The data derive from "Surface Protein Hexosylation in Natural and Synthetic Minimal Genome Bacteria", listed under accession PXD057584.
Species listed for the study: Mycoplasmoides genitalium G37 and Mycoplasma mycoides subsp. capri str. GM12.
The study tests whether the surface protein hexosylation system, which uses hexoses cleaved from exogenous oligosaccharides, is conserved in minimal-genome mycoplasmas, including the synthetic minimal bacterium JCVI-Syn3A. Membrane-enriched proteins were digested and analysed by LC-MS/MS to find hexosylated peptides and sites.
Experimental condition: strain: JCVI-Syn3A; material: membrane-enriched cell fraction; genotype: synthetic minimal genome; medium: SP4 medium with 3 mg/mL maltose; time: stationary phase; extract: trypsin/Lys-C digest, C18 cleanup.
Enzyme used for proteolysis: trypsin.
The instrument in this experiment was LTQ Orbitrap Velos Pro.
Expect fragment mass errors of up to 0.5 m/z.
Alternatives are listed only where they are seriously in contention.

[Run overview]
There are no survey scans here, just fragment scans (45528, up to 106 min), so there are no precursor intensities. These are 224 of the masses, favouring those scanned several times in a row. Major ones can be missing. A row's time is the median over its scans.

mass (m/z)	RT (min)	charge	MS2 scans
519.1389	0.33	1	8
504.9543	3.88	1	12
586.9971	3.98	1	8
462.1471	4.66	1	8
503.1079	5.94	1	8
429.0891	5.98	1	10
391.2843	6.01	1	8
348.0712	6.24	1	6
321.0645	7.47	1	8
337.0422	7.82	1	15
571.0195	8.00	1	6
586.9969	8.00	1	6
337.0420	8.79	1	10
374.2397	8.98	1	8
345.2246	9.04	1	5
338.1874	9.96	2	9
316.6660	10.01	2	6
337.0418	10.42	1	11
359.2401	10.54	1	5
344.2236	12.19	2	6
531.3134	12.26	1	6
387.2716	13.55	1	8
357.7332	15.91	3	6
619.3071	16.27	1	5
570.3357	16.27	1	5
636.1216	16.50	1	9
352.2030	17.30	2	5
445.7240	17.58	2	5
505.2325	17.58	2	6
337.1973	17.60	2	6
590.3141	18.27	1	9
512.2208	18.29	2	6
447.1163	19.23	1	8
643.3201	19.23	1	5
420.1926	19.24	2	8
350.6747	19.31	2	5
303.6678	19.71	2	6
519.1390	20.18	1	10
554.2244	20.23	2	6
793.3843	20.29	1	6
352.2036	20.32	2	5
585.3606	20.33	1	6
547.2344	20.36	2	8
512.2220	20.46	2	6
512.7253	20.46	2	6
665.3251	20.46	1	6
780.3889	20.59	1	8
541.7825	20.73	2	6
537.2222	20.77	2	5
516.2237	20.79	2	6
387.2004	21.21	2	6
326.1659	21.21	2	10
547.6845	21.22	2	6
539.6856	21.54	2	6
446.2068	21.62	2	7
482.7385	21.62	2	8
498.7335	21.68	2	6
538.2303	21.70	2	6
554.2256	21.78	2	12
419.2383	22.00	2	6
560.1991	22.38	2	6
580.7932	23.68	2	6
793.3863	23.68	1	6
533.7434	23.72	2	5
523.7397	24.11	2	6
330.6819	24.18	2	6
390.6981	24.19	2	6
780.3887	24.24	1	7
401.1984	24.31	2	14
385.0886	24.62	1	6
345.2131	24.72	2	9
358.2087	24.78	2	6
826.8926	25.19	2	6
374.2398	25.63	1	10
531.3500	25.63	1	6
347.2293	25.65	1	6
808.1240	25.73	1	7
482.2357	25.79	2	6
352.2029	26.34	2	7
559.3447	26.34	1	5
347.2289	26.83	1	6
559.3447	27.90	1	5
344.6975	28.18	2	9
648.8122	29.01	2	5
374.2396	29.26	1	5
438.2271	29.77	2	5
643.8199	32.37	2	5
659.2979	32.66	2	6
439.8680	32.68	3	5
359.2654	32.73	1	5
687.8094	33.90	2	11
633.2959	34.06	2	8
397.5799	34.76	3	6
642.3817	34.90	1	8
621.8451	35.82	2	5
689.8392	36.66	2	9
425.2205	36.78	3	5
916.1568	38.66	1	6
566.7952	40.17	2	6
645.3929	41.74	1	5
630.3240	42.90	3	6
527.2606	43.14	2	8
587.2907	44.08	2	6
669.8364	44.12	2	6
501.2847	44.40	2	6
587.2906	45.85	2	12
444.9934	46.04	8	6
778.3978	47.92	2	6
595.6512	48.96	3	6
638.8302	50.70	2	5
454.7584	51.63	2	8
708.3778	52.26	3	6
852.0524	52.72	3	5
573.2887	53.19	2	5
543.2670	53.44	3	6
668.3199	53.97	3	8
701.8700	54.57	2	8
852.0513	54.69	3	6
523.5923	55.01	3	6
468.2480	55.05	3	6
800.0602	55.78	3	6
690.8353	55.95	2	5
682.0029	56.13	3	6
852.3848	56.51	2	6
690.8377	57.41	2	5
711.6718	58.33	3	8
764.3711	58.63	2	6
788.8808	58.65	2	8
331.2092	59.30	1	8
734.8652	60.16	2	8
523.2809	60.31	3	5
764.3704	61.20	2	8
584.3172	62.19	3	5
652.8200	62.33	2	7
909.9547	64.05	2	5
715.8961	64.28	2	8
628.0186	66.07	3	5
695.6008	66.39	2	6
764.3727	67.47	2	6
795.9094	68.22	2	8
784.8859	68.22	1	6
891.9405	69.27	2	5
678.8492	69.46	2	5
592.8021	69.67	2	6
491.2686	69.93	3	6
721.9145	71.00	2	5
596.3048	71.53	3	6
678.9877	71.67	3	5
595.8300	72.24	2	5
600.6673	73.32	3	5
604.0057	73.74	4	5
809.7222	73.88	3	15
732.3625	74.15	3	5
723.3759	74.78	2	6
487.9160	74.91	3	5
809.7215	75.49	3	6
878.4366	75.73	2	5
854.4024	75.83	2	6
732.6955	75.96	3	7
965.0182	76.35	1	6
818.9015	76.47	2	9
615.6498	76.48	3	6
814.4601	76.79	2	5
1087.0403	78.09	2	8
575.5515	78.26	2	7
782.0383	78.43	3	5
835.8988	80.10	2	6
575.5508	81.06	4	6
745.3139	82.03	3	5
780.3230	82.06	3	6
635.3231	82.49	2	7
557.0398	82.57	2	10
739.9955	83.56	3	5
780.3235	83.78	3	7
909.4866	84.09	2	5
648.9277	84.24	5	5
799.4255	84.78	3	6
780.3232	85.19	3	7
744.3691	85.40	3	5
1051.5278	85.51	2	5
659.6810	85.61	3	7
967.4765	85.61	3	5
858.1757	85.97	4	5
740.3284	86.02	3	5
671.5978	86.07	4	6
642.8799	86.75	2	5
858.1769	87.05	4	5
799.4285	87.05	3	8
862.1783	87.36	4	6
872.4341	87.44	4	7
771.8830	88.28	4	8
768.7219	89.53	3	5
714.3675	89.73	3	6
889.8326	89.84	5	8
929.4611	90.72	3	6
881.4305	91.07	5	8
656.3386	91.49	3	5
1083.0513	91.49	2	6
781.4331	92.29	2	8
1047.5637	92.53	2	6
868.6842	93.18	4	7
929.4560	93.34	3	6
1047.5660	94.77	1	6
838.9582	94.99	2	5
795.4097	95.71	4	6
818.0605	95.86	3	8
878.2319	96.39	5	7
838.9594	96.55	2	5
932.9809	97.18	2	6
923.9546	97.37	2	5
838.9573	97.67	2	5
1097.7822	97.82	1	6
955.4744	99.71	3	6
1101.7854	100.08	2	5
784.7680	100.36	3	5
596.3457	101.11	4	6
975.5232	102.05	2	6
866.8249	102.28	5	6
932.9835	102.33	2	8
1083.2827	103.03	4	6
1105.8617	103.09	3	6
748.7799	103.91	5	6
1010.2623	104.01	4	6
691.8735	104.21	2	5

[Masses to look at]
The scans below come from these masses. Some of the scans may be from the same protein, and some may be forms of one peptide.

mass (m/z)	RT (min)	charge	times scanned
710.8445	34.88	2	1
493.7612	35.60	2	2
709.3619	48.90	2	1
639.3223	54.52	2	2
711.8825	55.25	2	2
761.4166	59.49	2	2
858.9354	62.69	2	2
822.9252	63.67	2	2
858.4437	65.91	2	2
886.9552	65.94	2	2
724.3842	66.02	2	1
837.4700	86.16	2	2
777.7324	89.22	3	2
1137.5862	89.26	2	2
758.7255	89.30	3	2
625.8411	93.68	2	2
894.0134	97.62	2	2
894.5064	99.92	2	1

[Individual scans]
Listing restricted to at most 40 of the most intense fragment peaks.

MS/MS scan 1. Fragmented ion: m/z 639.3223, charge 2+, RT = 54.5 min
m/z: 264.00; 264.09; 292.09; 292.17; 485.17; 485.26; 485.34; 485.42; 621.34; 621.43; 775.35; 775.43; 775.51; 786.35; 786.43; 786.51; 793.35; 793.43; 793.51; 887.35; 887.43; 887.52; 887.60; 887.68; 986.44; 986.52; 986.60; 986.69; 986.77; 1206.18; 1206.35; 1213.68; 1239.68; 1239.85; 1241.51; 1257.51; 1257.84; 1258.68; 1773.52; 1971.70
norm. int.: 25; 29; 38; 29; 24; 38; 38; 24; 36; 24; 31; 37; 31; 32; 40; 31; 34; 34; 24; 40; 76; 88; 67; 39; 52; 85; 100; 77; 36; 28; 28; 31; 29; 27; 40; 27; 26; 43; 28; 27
Ions assigned: none made
Peptide call: unknown

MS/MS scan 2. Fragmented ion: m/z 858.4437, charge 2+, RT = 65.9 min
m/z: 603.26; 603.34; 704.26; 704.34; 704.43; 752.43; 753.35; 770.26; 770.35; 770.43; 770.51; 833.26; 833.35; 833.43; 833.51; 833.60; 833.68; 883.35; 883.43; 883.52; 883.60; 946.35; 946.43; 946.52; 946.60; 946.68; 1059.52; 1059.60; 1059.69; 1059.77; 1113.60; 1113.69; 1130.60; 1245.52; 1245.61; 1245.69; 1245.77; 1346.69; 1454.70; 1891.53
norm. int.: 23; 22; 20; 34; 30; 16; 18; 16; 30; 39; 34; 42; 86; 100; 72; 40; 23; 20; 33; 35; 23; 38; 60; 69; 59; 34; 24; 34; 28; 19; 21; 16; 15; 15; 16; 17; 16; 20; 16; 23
Ions assigned:
603.26: y5
704.34: y6
833.43: y7
946.52: y8
1059.60: y9
1130.60: y10
1245.69: y11
1346.69: y12
770.43: b8
883.52: b9
1113.60: b11
1454.70: b14
752.43: b8-H2O
753.35: b8-NH3
Peptide call: AINATDALIETNQVDK (99%)
Source protein: Helix-turn-helix domain, rpiR family protein (TS59_0043, A0AAE2EIS9, Mycoplasma mycoides)

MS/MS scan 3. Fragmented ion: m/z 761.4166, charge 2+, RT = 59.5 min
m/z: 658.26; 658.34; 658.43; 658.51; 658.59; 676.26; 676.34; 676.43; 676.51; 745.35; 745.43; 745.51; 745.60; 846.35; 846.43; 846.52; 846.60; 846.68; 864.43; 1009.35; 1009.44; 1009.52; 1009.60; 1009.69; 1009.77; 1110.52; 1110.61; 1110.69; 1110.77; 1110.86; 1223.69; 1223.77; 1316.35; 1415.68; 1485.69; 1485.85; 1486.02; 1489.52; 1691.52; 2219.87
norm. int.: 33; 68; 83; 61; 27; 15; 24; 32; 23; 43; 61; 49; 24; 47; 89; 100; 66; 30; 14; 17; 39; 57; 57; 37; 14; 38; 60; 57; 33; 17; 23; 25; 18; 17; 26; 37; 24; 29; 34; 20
Ions assigned:
658.43: y6
745.43: y7
846.52: y8
1009.52: y9
1110.61: y10
1223.77: y11
676.43: b6
864.43: b8
Peptide call: VAQITYTSPATITR (90%)
Source protein: Helix-turn-helix domain, rpiR family protein (TS59_0043, A0AAE2EIS9, Mycoplasma mycoides)

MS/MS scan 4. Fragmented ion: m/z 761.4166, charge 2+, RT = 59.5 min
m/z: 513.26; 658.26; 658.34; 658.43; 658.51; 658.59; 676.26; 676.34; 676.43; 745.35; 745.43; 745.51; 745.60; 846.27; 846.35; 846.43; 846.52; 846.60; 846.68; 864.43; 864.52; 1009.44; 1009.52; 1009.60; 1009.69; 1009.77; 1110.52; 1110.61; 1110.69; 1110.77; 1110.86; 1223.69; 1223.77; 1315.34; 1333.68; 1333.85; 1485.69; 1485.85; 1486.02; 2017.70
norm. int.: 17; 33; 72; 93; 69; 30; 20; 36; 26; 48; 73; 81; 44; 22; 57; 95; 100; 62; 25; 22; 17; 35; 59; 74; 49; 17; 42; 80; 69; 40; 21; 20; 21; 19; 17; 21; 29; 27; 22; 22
The same precursor as scan 3 and at about the same time. Recurring here: scan 3's b6, b8, y6, y7, y8, y9, y10 and y11.
Ions assigned:
658.43: y6
745.51: y7
846.52: y8
1009.60: y9
1110.61: y10
1223.77: y11
513.26: b5
676.34: b6
864.43: b8
1333.85: y12-H2O
Peptide call: VAQITYTSPATITR (90%)
Source protein: Helix-turn-helix domain, rpiR family protein (TS59_0043, A0AAE2EIS9, Mycoplasma mycoides)

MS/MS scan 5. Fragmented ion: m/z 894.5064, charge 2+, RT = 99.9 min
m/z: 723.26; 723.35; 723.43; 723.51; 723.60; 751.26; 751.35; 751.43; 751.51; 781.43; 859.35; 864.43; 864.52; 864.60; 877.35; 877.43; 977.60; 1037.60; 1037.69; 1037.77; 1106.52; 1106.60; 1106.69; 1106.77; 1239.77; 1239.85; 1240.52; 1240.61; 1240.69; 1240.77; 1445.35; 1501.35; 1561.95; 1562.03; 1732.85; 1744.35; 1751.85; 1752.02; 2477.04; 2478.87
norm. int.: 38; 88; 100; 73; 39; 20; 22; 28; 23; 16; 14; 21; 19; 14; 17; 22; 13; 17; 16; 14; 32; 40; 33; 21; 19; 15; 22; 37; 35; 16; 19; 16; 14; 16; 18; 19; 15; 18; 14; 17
Ions assigned:
751.43: y7
864.43: y8
977.60: y9
1106.60: y10
1562.03: y14
781.43: y14++
1037.60: b9
Peptide call: IILDNIELITN[Deamidated]STISK (70%)
Source protein: Helix-turn-helix domain, rpiR family protein (TS59_0043, A0AAE2EIS9, Mycoplasma mycoides), if the peptide is right

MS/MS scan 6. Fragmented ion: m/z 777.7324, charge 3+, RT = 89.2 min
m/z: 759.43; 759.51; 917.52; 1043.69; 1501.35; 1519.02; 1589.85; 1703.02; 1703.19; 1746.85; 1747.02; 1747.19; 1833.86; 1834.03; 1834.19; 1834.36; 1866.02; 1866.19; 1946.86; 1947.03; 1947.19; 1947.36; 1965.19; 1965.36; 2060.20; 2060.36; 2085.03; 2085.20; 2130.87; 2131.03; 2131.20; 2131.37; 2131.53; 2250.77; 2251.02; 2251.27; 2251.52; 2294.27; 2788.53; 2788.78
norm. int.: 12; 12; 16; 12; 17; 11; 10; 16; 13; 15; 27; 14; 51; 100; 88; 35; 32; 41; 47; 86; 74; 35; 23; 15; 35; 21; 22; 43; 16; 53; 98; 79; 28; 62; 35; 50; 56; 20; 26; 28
Ions assigned:
1747.02: y15
1834.03: y16
917.52: y16++
1947.03: y17
2060.20: y18
2131.20: y19
Peptide call: TVALISYDNSVNH[Carbamidomethyl]AVTELAEK (20%); TVALISYD[Carbamidomethyl]NSVNHAVTELAEK (5%); TVALISYDNSVNHAVTE[Carbamidomethyl]LAEK (5%); TVALISYDNSVNHAVTELAE[Carbamidomethyl]K (5%)
Too few site-determining ions to place the modification firmly.
Source protein: Helix-turn-helix domain, rpiR family protein (TS59_0043, A0AAE2EIS9, Mycoplasma mycoides), if the peptide is right

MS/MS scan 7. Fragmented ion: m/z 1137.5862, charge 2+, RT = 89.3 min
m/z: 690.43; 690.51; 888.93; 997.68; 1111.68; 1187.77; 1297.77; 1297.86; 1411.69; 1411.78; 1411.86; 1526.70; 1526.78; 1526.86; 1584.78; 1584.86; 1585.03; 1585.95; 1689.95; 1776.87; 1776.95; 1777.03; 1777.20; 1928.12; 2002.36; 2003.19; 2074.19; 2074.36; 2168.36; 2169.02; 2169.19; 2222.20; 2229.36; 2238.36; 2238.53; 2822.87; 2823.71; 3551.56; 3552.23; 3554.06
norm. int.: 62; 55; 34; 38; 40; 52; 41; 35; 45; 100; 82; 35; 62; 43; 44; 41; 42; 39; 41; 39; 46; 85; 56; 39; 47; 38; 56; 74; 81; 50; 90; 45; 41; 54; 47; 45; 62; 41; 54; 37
Ions assigned:
690.43: y6
997.68: y9
1111.68: y10
1297.77: y12
1411.78: y13
1526.78: y14
1689.95: y15
1777.03: y16
888.93: y16++
2074.36: y19
1584.78: b15
1928.12: b18
Peptide call: TVALISYDNSVNHAVTELAEK (99%)
Source protein: Helix-turn-helix domain, rpiR family protein (TS59_0043, A0AAE2EIS9, Mycoplasma mycoides)

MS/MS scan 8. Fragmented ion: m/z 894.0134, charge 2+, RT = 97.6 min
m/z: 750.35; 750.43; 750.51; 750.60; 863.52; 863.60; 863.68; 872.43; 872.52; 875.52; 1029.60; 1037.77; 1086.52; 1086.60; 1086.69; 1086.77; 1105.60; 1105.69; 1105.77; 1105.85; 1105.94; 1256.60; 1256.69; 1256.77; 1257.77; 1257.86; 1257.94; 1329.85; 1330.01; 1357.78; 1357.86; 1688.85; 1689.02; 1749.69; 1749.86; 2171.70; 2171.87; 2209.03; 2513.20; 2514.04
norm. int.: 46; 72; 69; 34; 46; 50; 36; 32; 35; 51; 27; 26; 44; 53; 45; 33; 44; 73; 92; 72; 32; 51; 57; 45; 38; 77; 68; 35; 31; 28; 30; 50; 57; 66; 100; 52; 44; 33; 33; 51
Ions assigned:
750.43: y7
863.60: y8
1105.77: y10
1037.77: b9
Peptide call: IILDNIELITNSTISK (60%)
Source protein: Helix-turn-helix domain, rpiR family protein (TS59_0043, A0AAE2EIS9, Mycoplasma mycoides), if the peptide is right

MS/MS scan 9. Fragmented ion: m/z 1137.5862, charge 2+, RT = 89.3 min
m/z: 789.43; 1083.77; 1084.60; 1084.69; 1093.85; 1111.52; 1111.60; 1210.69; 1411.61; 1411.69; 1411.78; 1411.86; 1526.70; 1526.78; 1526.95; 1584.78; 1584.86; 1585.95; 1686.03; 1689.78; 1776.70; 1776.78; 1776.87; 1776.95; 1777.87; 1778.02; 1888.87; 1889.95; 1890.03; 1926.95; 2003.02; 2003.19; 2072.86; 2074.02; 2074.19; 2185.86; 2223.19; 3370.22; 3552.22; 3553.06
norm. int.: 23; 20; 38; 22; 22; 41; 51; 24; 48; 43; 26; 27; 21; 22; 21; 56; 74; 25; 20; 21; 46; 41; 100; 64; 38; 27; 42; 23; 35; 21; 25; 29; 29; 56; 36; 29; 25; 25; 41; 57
Same precursor as scan 7 and at about the same time. Recurring here: that scan's b15, y10, y13, y14, y15, y16 and y19.
Ions assigned:
789.43: y7
1111.60: y10
1210.69: y11
1411.61: y13
1526.78: y14
1689.78: y15
1776.87: y16
2003.19: y18
2074.02: y19
1584.86: b15
1686.03: b16
1585.95: b15 isotope
Peptide call: TVALISYDNSVNHAVTELAEK (99%)
Source protein: Helix-turn-helix domain, rpiR family protein (TS59_0043, A0AAE2EIS9, Mycoplasma mycoides)

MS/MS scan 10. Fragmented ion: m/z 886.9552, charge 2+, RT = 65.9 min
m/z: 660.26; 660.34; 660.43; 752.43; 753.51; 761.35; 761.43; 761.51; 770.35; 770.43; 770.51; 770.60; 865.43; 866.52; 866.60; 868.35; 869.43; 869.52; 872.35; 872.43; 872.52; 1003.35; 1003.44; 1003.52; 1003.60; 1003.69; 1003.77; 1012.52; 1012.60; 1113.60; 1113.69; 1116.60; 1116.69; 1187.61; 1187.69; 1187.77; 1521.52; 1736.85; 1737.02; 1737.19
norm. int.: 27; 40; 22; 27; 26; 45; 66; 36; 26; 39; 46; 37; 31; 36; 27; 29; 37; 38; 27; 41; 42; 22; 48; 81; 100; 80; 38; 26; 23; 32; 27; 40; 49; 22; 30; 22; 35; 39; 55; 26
Ions assigned:
660.34: y5
761.43: y6
1003.60: y8
1116.69: y9
1187.69: y10
770.51: b8
1012.52: b10
1113.60: b11
752.43: b8-H2O
866.52: b9-NH3
Peptide call: AINATDALIETNQVD[Carbamidomethyl]K (35%)
Source protein: Helix-turn-helix domain, rpiR family protein (TS59_0043, A0AAE2EIS9, Mycoplasma mycoides), if the peptide is right

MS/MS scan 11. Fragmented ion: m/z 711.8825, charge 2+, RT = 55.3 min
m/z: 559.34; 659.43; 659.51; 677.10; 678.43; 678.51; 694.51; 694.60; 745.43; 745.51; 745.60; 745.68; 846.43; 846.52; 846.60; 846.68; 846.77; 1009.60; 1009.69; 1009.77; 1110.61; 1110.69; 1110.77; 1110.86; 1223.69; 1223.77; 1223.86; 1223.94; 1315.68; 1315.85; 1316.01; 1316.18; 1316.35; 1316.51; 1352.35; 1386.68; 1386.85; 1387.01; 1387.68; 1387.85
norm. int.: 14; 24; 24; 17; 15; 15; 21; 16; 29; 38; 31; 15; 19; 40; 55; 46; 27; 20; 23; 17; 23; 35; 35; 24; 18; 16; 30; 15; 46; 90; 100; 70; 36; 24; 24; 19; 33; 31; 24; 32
Against scan 3, this peptide measures about 99.07 Da lighter. Recurring here: scan 3's y7, y8, y9, y10 and y11.
Ions assigned:
745.51: y7
846.60: y8
1009.69: y9
1110.77: y10
1223.86: y11
678.43: b6
559.34: b5-H2O
Peptide call: AQITYTSPATITR (85%)
Source protein: Helix-turn-helix domain, rpiR family protein (TS59_0043, A0AAE2EIS9, Mycoplasma mycoides)

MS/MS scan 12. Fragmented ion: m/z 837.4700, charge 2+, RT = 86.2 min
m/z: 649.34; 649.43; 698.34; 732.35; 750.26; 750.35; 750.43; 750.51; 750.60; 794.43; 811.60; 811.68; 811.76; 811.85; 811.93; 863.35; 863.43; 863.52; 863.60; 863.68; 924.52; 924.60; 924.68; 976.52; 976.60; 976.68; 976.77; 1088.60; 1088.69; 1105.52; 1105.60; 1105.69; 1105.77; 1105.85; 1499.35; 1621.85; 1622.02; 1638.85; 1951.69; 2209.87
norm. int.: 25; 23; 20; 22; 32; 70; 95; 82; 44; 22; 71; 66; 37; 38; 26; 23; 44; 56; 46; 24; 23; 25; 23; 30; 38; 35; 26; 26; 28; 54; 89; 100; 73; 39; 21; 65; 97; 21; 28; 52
Ions assigned:
649.34: y6
750.43: y7
863.52: y8
976.60: y9
1105.69: y10
698.34: b6
811.60: b7
924.60: b8
732.35: y7-H2O
1088.69: y10-NH3
794.43: b7-NH3
Peptide call: ILDNIELITNSTISK (90%)
Source protein: Helix-turn-helix domain, rpiR family protein (TS59_0043, A0AAE2EIS9, Mycoplasma mycoides)

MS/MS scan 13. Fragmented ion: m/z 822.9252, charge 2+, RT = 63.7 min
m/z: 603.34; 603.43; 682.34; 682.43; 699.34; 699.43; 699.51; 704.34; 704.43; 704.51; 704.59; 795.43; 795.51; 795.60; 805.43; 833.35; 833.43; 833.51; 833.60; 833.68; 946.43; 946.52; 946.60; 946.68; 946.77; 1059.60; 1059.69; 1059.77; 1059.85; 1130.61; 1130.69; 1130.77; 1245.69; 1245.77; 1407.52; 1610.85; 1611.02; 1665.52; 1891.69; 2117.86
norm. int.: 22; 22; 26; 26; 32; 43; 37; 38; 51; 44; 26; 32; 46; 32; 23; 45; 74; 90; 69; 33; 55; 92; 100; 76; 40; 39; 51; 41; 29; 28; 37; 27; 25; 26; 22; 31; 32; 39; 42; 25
Against scan 2, this peptide measures about 71.04 Da lighter. Recurring here: that scan's y5, y6, y7, y8, y9, y10 and y11. Moved by the same mass: that scan's b8 to 699.43 (b7 here).
Ions assigned:
603.43: y5
704.43: y6
833.51: y7
946.60: y8
1059.69: y9
1130.69: y10
1245.77: y11
699.43: b7
682.43: b7-NH3
Peptide call: INATDALIETNQVDK (99%)
Source protein: Helix-turn-helix domain, rpiR family protein (TS59_0043, A0AAE2EIS9, Mycoplasma mycoides)

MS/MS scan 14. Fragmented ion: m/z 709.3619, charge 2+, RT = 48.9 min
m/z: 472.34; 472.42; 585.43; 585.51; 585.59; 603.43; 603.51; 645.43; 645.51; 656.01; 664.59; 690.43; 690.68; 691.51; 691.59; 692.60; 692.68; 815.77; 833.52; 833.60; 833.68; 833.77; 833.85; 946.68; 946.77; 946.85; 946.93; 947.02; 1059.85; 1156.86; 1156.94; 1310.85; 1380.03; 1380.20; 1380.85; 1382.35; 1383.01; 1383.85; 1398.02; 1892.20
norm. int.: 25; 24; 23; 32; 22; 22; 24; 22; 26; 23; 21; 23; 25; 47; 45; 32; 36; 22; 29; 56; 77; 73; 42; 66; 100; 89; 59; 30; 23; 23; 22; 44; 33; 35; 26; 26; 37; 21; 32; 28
Against scan 13, the neutral mass is about 227.13 Da lighter. The peaks in common include scan 13's y5, y7, y8 and y9. Moved by the same mass: that scan's b7 to 472.34 (b5 here).
Ions assigned:
603.51: y5
833.68: y7
946.77: y8
1059.85: y9
472.34: b5
585.51: b6
815.77: b8
1156.86: b11
Peptide call: ATDALIETNQVDK (75%)
Source protein: Helix-turn-helix domain, rpiR family protein (TS59_0043, A0AAE2EIS9, Mycoplasma mycoides), if the peptide is right

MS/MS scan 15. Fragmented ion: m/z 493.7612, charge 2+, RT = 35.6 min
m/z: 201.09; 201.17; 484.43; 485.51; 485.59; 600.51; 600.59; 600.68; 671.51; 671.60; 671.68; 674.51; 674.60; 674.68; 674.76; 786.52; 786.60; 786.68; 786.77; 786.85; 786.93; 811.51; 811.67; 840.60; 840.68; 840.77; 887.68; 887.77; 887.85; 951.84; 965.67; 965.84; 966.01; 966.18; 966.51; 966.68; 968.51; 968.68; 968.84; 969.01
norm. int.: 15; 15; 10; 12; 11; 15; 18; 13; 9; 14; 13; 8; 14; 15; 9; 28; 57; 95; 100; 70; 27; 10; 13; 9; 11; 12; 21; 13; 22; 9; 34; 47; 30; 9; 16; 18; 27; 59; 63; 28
Ions assigned:
485.51: y4
600.59: y5
671.60: y6
786.77: y7
887.85: y8
201.17: b2
840.77: b8
484.43: b5-H2O
Peptide call: VTDADPLQK (90%)
Source protein: Helix-turn-helix domain, rpiR family protein (TS59_0043, A0AAE2EIS9, Mycoplasma mycoides)

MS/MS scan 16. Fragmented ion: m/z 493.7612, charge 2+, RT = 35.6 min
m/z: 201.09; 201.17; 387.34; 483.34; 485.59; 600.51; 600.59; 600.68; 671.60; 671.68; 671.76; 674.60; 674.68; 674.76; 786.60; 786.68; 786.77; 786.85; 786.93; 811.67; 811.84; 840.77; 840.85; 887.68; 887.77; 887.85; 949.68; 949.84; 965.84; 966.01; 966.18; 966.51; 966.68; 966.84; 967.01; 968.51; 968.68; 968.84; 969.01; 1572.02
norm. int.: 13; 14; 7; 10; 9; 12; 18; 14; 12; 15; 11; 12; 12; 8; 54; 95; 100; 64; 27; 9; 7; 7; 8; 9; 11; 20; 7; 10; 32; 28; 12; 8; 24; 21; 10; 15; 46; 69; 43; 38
Same precursor as scan 15 and at about the same time. Shared peaks include that scan's b2, b8, y4, y5, y6, y7 and y8.
Ions assigned:
485.59: y4
600.59: y5
671.68: y6
786.77: y7
887.85: y8
201.17: b2
387.34: b4
840.85: b8
Peptide call: VTDADPLQK (90%)
Source protein: Helix-turn-helix domain, rpiR family protein (TS59_0043, A0AAE2EIS9, Mycoplasma mycoides)

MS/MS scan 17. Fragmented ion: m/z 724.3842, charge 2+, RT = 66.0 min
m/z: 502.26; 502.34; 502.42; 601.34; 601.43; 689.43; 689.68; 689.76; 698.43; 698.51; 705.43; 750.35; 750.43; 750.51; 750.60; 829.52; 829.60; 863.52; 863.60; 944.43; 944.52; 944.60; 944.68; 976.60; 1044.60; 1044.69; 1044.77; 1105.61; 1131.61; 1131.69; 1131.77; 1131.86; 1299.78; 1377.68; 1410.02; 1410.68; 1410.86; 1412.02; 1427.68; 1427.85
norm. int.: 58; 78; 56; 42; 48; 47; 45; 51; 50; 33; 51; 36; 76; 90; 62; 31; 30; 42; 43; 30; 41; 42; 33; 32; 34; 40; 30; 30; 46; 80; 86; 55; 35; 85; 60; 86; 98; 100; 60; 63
Compared with scan 12, this peptide measures about 226.17 Da lighter. Recurring here: that scan's y7, y8, y9 and y10. Shifted by that mass: that scan's b8 to 698.43 (b6 here).
Ions assigned:
750.51: y7
863.60: y8
976.60: y9
1105.61: y10
698.43: b6
Peptide call: DNIELITNSTISK (75%)
Source protein: Helix-turn-helix domain, rpiR family protein (TS59_0043, A0AAE2EIS9, Mycoplasma mycoides), if the peptide is right

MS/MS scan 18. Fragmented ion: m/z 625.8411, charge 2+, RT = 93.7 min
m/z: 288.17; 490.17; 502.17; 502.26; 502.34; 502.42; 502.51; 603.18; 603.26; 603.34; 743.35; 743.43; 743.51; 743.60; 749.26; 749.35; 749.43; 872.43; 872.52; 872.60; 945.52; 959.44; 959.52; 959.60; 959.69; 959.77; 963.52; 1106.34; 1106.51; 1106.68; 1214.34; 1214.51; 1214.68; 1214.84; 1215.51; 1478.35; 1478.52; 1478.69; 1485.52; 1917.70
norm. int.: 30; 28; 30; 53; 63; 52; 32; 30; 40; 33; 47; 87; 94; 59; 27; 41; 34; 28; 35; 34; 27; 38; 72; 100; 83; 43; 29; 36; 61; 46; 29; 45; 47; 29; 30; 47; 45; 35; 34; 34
Ions assigned:
288.17: y2
502.34: y4
743.51: y6
872.52: y7
959.60: y8
1106.51: y9
749.35: b7
963.52: b9
490.17: b5-H2O
603.26: b6-H2O
945.52: b9-H2O
Peptide call: SGFSELQTLLR (99%)
Source protein: Helix-turn-helix domain, rpiR family protein (TS59_0043, A0AAE2EIS9, Mycoplasma mycoides)

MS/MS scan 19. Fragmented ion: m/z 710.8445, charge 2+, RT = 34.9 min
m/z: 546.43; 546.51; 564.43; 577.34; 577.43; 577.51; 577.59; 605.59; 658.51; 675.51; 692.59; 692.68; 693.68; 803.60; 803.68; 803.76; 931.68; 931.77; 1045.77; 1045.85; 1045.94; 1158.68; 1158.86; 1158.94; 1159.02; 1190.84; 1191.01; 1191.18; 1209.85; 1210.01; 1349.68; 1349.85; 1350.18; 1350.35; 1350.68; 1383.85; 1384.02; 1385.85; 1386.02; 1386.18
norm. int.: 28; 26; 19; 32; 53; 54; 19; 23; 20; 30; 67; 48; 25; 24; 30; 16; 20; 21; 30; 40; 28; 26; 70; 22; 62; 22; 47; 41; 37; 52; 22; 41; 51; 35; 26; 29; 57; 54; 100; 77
Ions assigned:
546.43: y4
675.51: y5
803.68: y6
931.77: y7
1045.85: y8
1158.86: y9
658.51: y5-NH3
Peptide call: VYLNQQEEQNR (90%)
Source protein: Helix-turn-helix domain, rpiR family protein (TS59_0043, A0AAE2EIS9, Mycoplasma mycoides)

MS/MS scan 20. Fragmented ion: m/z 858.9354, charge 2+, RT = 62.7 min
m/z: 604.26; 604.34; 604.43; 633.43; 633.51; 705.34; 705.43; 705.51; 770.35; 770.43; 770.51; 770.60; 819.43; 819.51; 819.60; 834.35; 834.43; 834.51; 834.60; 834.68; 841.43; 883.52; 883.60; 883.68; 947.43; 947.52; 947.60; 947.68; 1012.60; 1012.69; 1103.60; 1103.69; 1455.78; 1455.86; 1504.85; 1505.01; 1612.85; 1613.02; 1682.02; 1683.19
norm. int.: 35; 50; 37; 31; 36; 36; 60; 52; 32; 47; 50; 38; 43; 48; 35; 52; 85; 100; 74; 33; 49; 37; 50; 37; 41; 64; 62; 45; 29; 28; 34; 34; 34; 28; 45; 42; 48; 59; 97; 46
Ions assigned:
604.34: y5
705.43: y6
834.51: y7
947.52: y8
770.51: b8
883.60: b9
1012.60: b10
1455.78: b14
Peptide call: AINATDALIETNQ[Deamidated]VDK (45%); AINATDALIETN[Deamidated]QVDK (40%)
Too few site-determining ions to place the modification firmly.
Source protein: Helix-turn-helix domain, rpiR family protein (TS59_0043, A0AAE2EIS9, Mycoplasma mycoides)

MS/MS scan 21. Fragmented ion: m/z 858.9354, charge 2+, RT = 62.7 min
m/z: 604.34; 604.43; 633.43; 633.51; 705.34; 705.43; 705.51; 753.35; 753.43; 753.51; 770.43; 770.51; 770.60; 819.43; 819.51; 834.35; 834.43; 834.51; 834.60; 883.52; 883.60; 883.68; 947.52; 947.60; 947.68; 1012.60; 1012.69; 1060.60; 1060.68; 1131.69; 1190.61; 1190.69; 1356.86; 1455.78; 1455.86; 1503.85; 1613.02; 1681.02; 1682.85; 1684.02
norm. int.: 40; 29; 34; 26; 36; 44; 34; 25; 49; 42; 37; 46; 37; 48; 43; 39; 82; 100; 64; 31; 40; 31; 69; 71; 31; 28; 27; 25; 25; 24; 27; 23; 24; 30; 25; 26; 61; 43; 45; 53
Ions assigned:
604.34: y5
705.43: y6
834.51: y7
947.60: y8
1060.60: y9
1131.69: y10
770.51: b8
883.60: b9
1012.60: b10
1356.86: b13
1455.78: b14
753.35: b8-NH3
Peptide call: AINATDALIETNQ[Deamidated]VDK (60%); AINATDALIETN[Deamidated]QVDK (40%)
Too few site-determining ions to place the modification firmly.
Source protein: Helix-turn-helix domain, rpiR family protein (TS59_0043, A0AAE2EIS9, Mycoplasma mycoides)

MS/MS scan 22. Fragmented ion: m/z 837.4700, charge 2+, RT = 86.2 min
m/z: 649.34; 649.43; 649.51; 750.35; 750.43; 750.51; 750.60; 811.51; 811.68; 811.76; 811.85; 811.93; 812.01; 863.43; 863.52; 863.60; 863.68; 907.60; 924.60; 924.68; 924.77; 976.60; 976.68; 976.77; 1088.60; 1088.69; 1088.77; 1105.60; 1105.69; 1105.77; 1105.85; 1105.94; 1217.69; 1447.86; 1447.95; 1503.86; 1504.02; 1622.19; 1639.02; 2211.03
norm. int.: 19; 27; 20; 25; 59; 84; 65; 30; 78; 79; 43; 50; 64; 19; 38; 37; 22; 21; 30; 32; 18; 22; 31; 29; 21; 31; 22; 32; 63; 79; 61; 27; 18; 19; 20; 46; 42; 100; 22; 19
The same precursor as scan 12 and at about the same time. Shared peaks include scan 12's b7, b8, y6, y7, y8, y9 and y10.
Ions assigned:
649.43: y6
750.51: y7
863.52: y8
976.68: y9
1105.77: y10
1447.95: y13
811.76: b7
924.68: b8
1088.77: y10-NH3
907.60: b8-NH3
Peptide call: ILDNIELITNSTISK (90%)
Source protein: Helix-turn-helix domain, rpiR family protein (TS59_0043, A0AAE2EIS9, Mycoplasma mycoides)

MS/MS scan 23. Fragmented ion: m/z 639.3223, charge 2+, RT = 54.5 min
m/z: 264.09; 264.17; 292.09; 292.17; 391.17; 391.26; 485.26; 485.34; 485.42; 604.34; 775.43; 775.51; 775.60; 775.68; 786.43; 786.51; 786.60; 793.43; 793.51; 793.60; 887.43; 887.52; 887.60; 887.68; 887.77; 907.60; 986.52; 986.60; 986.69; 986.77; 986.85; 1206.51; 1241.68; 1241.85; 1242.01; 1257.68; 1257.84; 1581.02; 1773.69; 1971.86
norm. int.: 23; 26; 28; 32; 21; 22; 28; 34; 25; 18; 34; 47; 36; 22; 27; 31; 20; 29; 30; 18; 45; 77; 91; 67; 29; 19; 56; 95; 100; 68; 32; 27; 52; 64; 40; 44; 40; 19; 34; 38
Ions assigned:
485.34: y4
786.51: y7
887.60: y8
986.69: y9
292.17: b2
391.26: b3
793.51: b7
775.51: b7-H2O
264.17: a2
Peptide call: [Carbamidomethyl]-YAVTDADPLQK (25%)
Source protein: Helix-turn-helix domain, rpiR family protein (TS59_0043, A0AAE2EIS9, Mycoplasma mycoides), if the peptide is right

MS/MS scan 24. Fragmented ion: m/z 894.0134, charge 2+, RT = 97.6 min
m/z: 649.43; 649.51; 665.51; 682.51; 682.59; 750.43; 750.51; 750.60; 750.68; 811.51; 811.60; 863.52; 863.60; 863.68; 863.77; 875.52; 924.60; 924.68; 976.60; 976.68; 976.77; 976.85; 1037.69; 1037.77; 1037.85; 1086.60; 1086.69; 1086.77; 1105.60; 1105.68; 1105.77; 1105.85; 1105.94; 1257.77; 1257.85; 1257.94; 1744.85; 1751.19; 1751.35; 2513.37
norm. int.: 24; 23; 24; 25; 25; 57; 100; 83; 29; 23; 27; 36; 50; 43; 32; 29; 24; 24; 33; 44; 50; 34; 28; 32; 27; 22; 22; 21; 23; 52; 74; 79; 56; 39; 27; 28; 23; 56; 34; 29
Compared with scan 12, the neutral mass is about 113.09 Da heavier. Shared peaks include scan 12's y6, y7, y8, y9 and y10. Moved by the same mass: that scan's b6 to 811.60 (b7 here), b7 to 924.60 (b8 here), b8 to 1037.77 (b9 here).
Ions assigned:
649.43: y6
750.51: y7
863.60: y8
976.77: y9
1105.85: y10
682.59: b6
811.60: b7
924.60: b8
1037.77: b9
665.51: b6-NH3
Peptide call: IILDNIELITNSTISK (90%)
Source protein: Helix-turn-helix domain, rpiR family protein (TS59_0043, A0AAE2EIS9, Mycoplasma mycoides)

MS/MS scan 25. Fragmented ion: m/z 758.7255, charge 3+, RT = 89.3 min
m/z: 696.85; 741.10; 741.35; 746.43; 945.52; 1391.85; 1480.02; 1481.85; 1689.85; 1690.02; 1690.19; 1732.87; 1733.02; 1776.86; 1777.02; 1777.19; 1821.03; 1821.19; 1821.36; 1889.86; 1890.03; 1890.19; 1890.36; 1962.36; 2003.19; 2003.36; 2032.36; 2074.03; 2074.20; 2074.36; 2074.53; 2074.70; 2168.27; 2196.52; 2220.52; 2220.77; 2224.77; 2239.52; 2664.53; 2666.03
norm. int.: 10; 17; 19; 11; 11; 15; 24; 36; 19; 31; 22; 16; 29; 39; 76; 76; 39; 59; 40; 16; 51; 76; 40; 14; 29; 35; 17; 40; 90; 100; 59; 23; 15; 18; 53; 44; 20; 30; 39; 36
The same neutral mass as scan 7, at another charge and at about the same time. Recurring here: scan 7's y15, y16 and y19.
Ions assigned:
1690.02: y15
1777.02: y16
1890.19: y17
945.52: y17++
2003.36: y18
2074.36: y19
Peptide call: TVALISYDNSVNHAVTELAEK (90%)
Source protein: Helix-turn-helix domain, rpiR family protein (TS59_0043, A0AAE2EIS9, Mycoplasma mycoides)

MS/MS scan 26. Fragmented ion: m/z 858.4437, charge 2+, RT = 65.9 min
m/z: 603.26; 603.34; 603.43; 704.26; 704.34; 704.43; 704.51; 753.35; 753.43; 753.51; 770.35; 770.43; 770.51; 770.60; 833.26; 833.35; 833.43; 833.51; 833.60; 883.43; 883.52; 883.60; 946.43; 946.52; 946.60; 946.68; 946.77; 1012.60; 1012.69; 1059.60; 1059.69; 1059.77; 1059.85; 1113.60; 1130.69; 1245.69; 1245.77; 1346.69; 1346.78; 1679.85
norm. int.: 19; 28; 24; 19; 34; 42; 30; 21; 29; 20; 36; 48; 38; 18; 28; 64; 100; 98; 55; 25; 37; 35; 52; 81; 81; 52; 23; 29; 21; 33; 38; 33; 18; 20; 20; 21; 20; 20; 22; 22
The same precursor as scan 2 and at about the same time. Recurring here: that scan's y5, y6, y7, y8, y9, y10, y11 and y12.
Ions assigned:
603.34: y5
704.43: y6
833.43: y7
946.52: y8
1059.69: y9
1130.69: y10
1245.69: y11
1346.78: y12
770.43: b8
883.52: b9
1012.60: b10
1113.60: b11
753.43: b8-NH3
Peptide call: AINATDALIETNQVDK (99%)
Source protein: Helix-turn-helix domain, rpiR family protein (TS59_0043, A0AAE2EIS9, Mycoplasma mycoides)

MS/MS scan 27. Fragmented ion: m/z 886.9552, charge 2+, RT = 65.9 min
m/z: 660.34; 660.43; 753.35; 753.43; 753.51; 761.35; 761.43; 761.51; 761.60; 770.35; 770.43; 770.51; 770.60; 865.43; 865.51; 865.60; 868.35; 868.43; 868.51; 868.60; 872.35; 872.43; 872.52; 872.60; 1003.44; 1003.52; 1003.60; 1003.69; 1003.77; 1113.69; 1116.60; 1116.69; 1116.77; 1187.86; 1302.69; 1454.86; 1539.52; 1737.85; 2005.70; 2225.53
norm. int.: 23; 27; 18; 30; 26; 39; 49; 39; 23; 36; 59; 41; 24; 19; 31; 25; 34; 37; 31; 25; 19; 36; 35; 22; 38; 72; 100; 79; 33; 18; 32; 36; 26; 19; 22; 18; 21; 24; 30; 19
Ions assigned:
660.43: y5
761.43: y6
1003.60: y8
1116.69: y9
1187.86: y10
1302.69: y11
770.43: b8
1113.69: b11
1454.86: b14
872.60: y7-H2O
753.43: b8-NH3
865.51: b9-H2O
Peptide call: AINATDALIETNQVD[Carbamidomethyl]K (35%)
Source protein: Helix-turn-helix domain, rpiR family protein (TS59_0043, A0AAE2EIS9, Mycoplasma mycoides), if the peptide is right

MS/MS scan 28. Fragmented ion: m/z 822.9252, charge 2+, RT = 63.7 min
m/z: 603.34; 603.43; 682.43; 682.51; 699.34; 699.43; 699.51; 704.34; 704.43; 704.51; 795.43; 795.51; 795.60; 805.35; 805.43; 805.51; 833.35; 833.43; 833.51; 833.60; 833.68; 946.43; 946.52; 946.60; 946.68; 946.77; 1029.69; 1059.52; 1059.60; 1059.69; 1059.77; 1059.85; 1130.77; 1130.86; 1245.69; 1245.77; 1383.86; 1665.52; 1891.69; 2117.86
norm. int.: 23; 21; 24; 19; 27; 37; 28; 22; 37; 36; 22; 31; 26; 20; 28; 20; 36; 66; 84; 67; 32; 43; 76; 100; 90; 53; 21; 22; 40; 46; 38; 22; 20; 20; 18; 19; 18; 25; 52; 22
The same precursor as scan 13 and at about the same time. Recurring here: that scan's b7, y5, y6, y7, y8, y9, y10 and y11.
Ions assigned:
603.34: y5
704.43: y6
833.51: y7
946.60: y8
1059.69: y9
1130.77: y10
1245.77: y11
699.43: b7
1383.86: b13
682.43: b7-NH3
795.51: b8-NH3
Peptide call: INATDALIETNQVDK (99%)
Source protein: Helix-turn-helix domain, rpiR family protein (TS59_0043, A0AAE2EIS9, Mycoplasma mycoides)

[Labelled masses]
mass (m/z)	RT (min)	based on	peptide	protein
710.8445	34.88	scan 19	VYLNQQEEQNR	Helix-turn-helix domain, rpiR family protein (A0AAE2EIS9)
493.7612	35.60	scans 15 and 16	VTDADPLQK	Helix-turn-helix domain, rpiR family protein (A0AAE2EIS9)
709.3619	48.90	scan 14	ATDALIETNQVDK (uncertain)	Helix-turn-helix domain, rpiR family protein (A0AAE2EIS9), if the peptide is right
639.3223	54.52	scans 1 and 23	[Carbamidomethyl]-YAVTDADPLQK (only a guess)	Helix-turn-helix domain, rpiR family protein (A0AAE2EIS9), if the peptide is right
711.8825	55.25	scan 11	AQITYTSPATITR	Helix-turn-helix domain, rpiR family protein (A0AAE2EIS9)
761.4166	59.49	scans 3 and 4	VAQITYTSPATITR	Helix-turn-helix domain, rpiR family protein (A0AAE2EIS9)
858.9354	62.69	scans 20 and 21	AINATDALIETNQ[Deamidated]VDK (site uncertain)	Helix-turn-helix domain, rpiR family protein (A0AAE2EIS9)
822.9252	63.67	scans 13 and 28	INATDALIETNQVDK	Helix-turn-helix domain, rpiR family protein (A0AAE2EIS9)
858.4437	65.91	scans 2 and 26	AINATDALIETNQVDK	Helix-turn-helix domain, rpiR family protein (A0AAE2EIS9)
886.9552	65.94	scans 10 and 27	AINATDALIETNQVD[Carbamidomethyl]K (only a guess)	Helix-turn-helix domain, rpiR family protein (A0AAE2EIS9), if the peptide is right
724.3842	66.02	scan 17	DNIELITNSTISK (uncertain)	Helix-turn-helix domain, rpiR family protein (A0AAE2EIS9), if the peptide is right
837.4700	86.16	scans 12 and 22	ILDNIELITNSTISK	Helix-turn-helix domain, rpiR family protein (A0AAE2EIS9)
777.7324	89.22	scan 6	TVALISYDNSVNH[Carbamidomethyl]AVTELAEK (only a guess)	Helix-turn-helix domain, rpiR family protein (A0AAE2EIS9), if the peptide is right
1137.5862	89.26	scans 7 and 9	TVALISYDNSVNHAVTELAEK	Helix-turn-helix domain, rpiR family protein (A0AAE2EIS9)
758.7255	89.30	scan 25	TVALISYDNSVNHAVTELAEK	Helix-turn-helix domain, rpiR family protein (A0AAE2EIS9)
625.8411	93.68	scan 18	SGFSELQTLLR	Helix-turn-helix domain, rpiR family protein (A0AAE2EIS9)
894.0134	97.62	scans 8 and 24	IILDNIELITNSTISK	Helix-turn-helix domain, rpiR family protein (A0AAE2EIS9)
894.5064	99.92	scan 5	IILDNIELITN[Deamidated]STISK (uncertain)	Helix-turn-helix domain, rpiR family protein (A0AAE2EIS9), if the peptide is right

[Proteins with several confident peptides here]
- Scans 2, 3, 4, 7, 9, 11, 12, 13, 15, 16, 18, 19, 20, 21, 22, 24, 25, 26 and 28: 10 peptides of Helix-turn-helix domain, rpiR family protein (TS59_0043, A0AAE2EIS9, Mycoplasma mycoides). These scans cover residues 27-56, 65-86, 105-120, 130-150 and 229-237 of its 275 residues. Scans 5, 6, 8, 10, 14, 17, 23 and 27 may belong here too.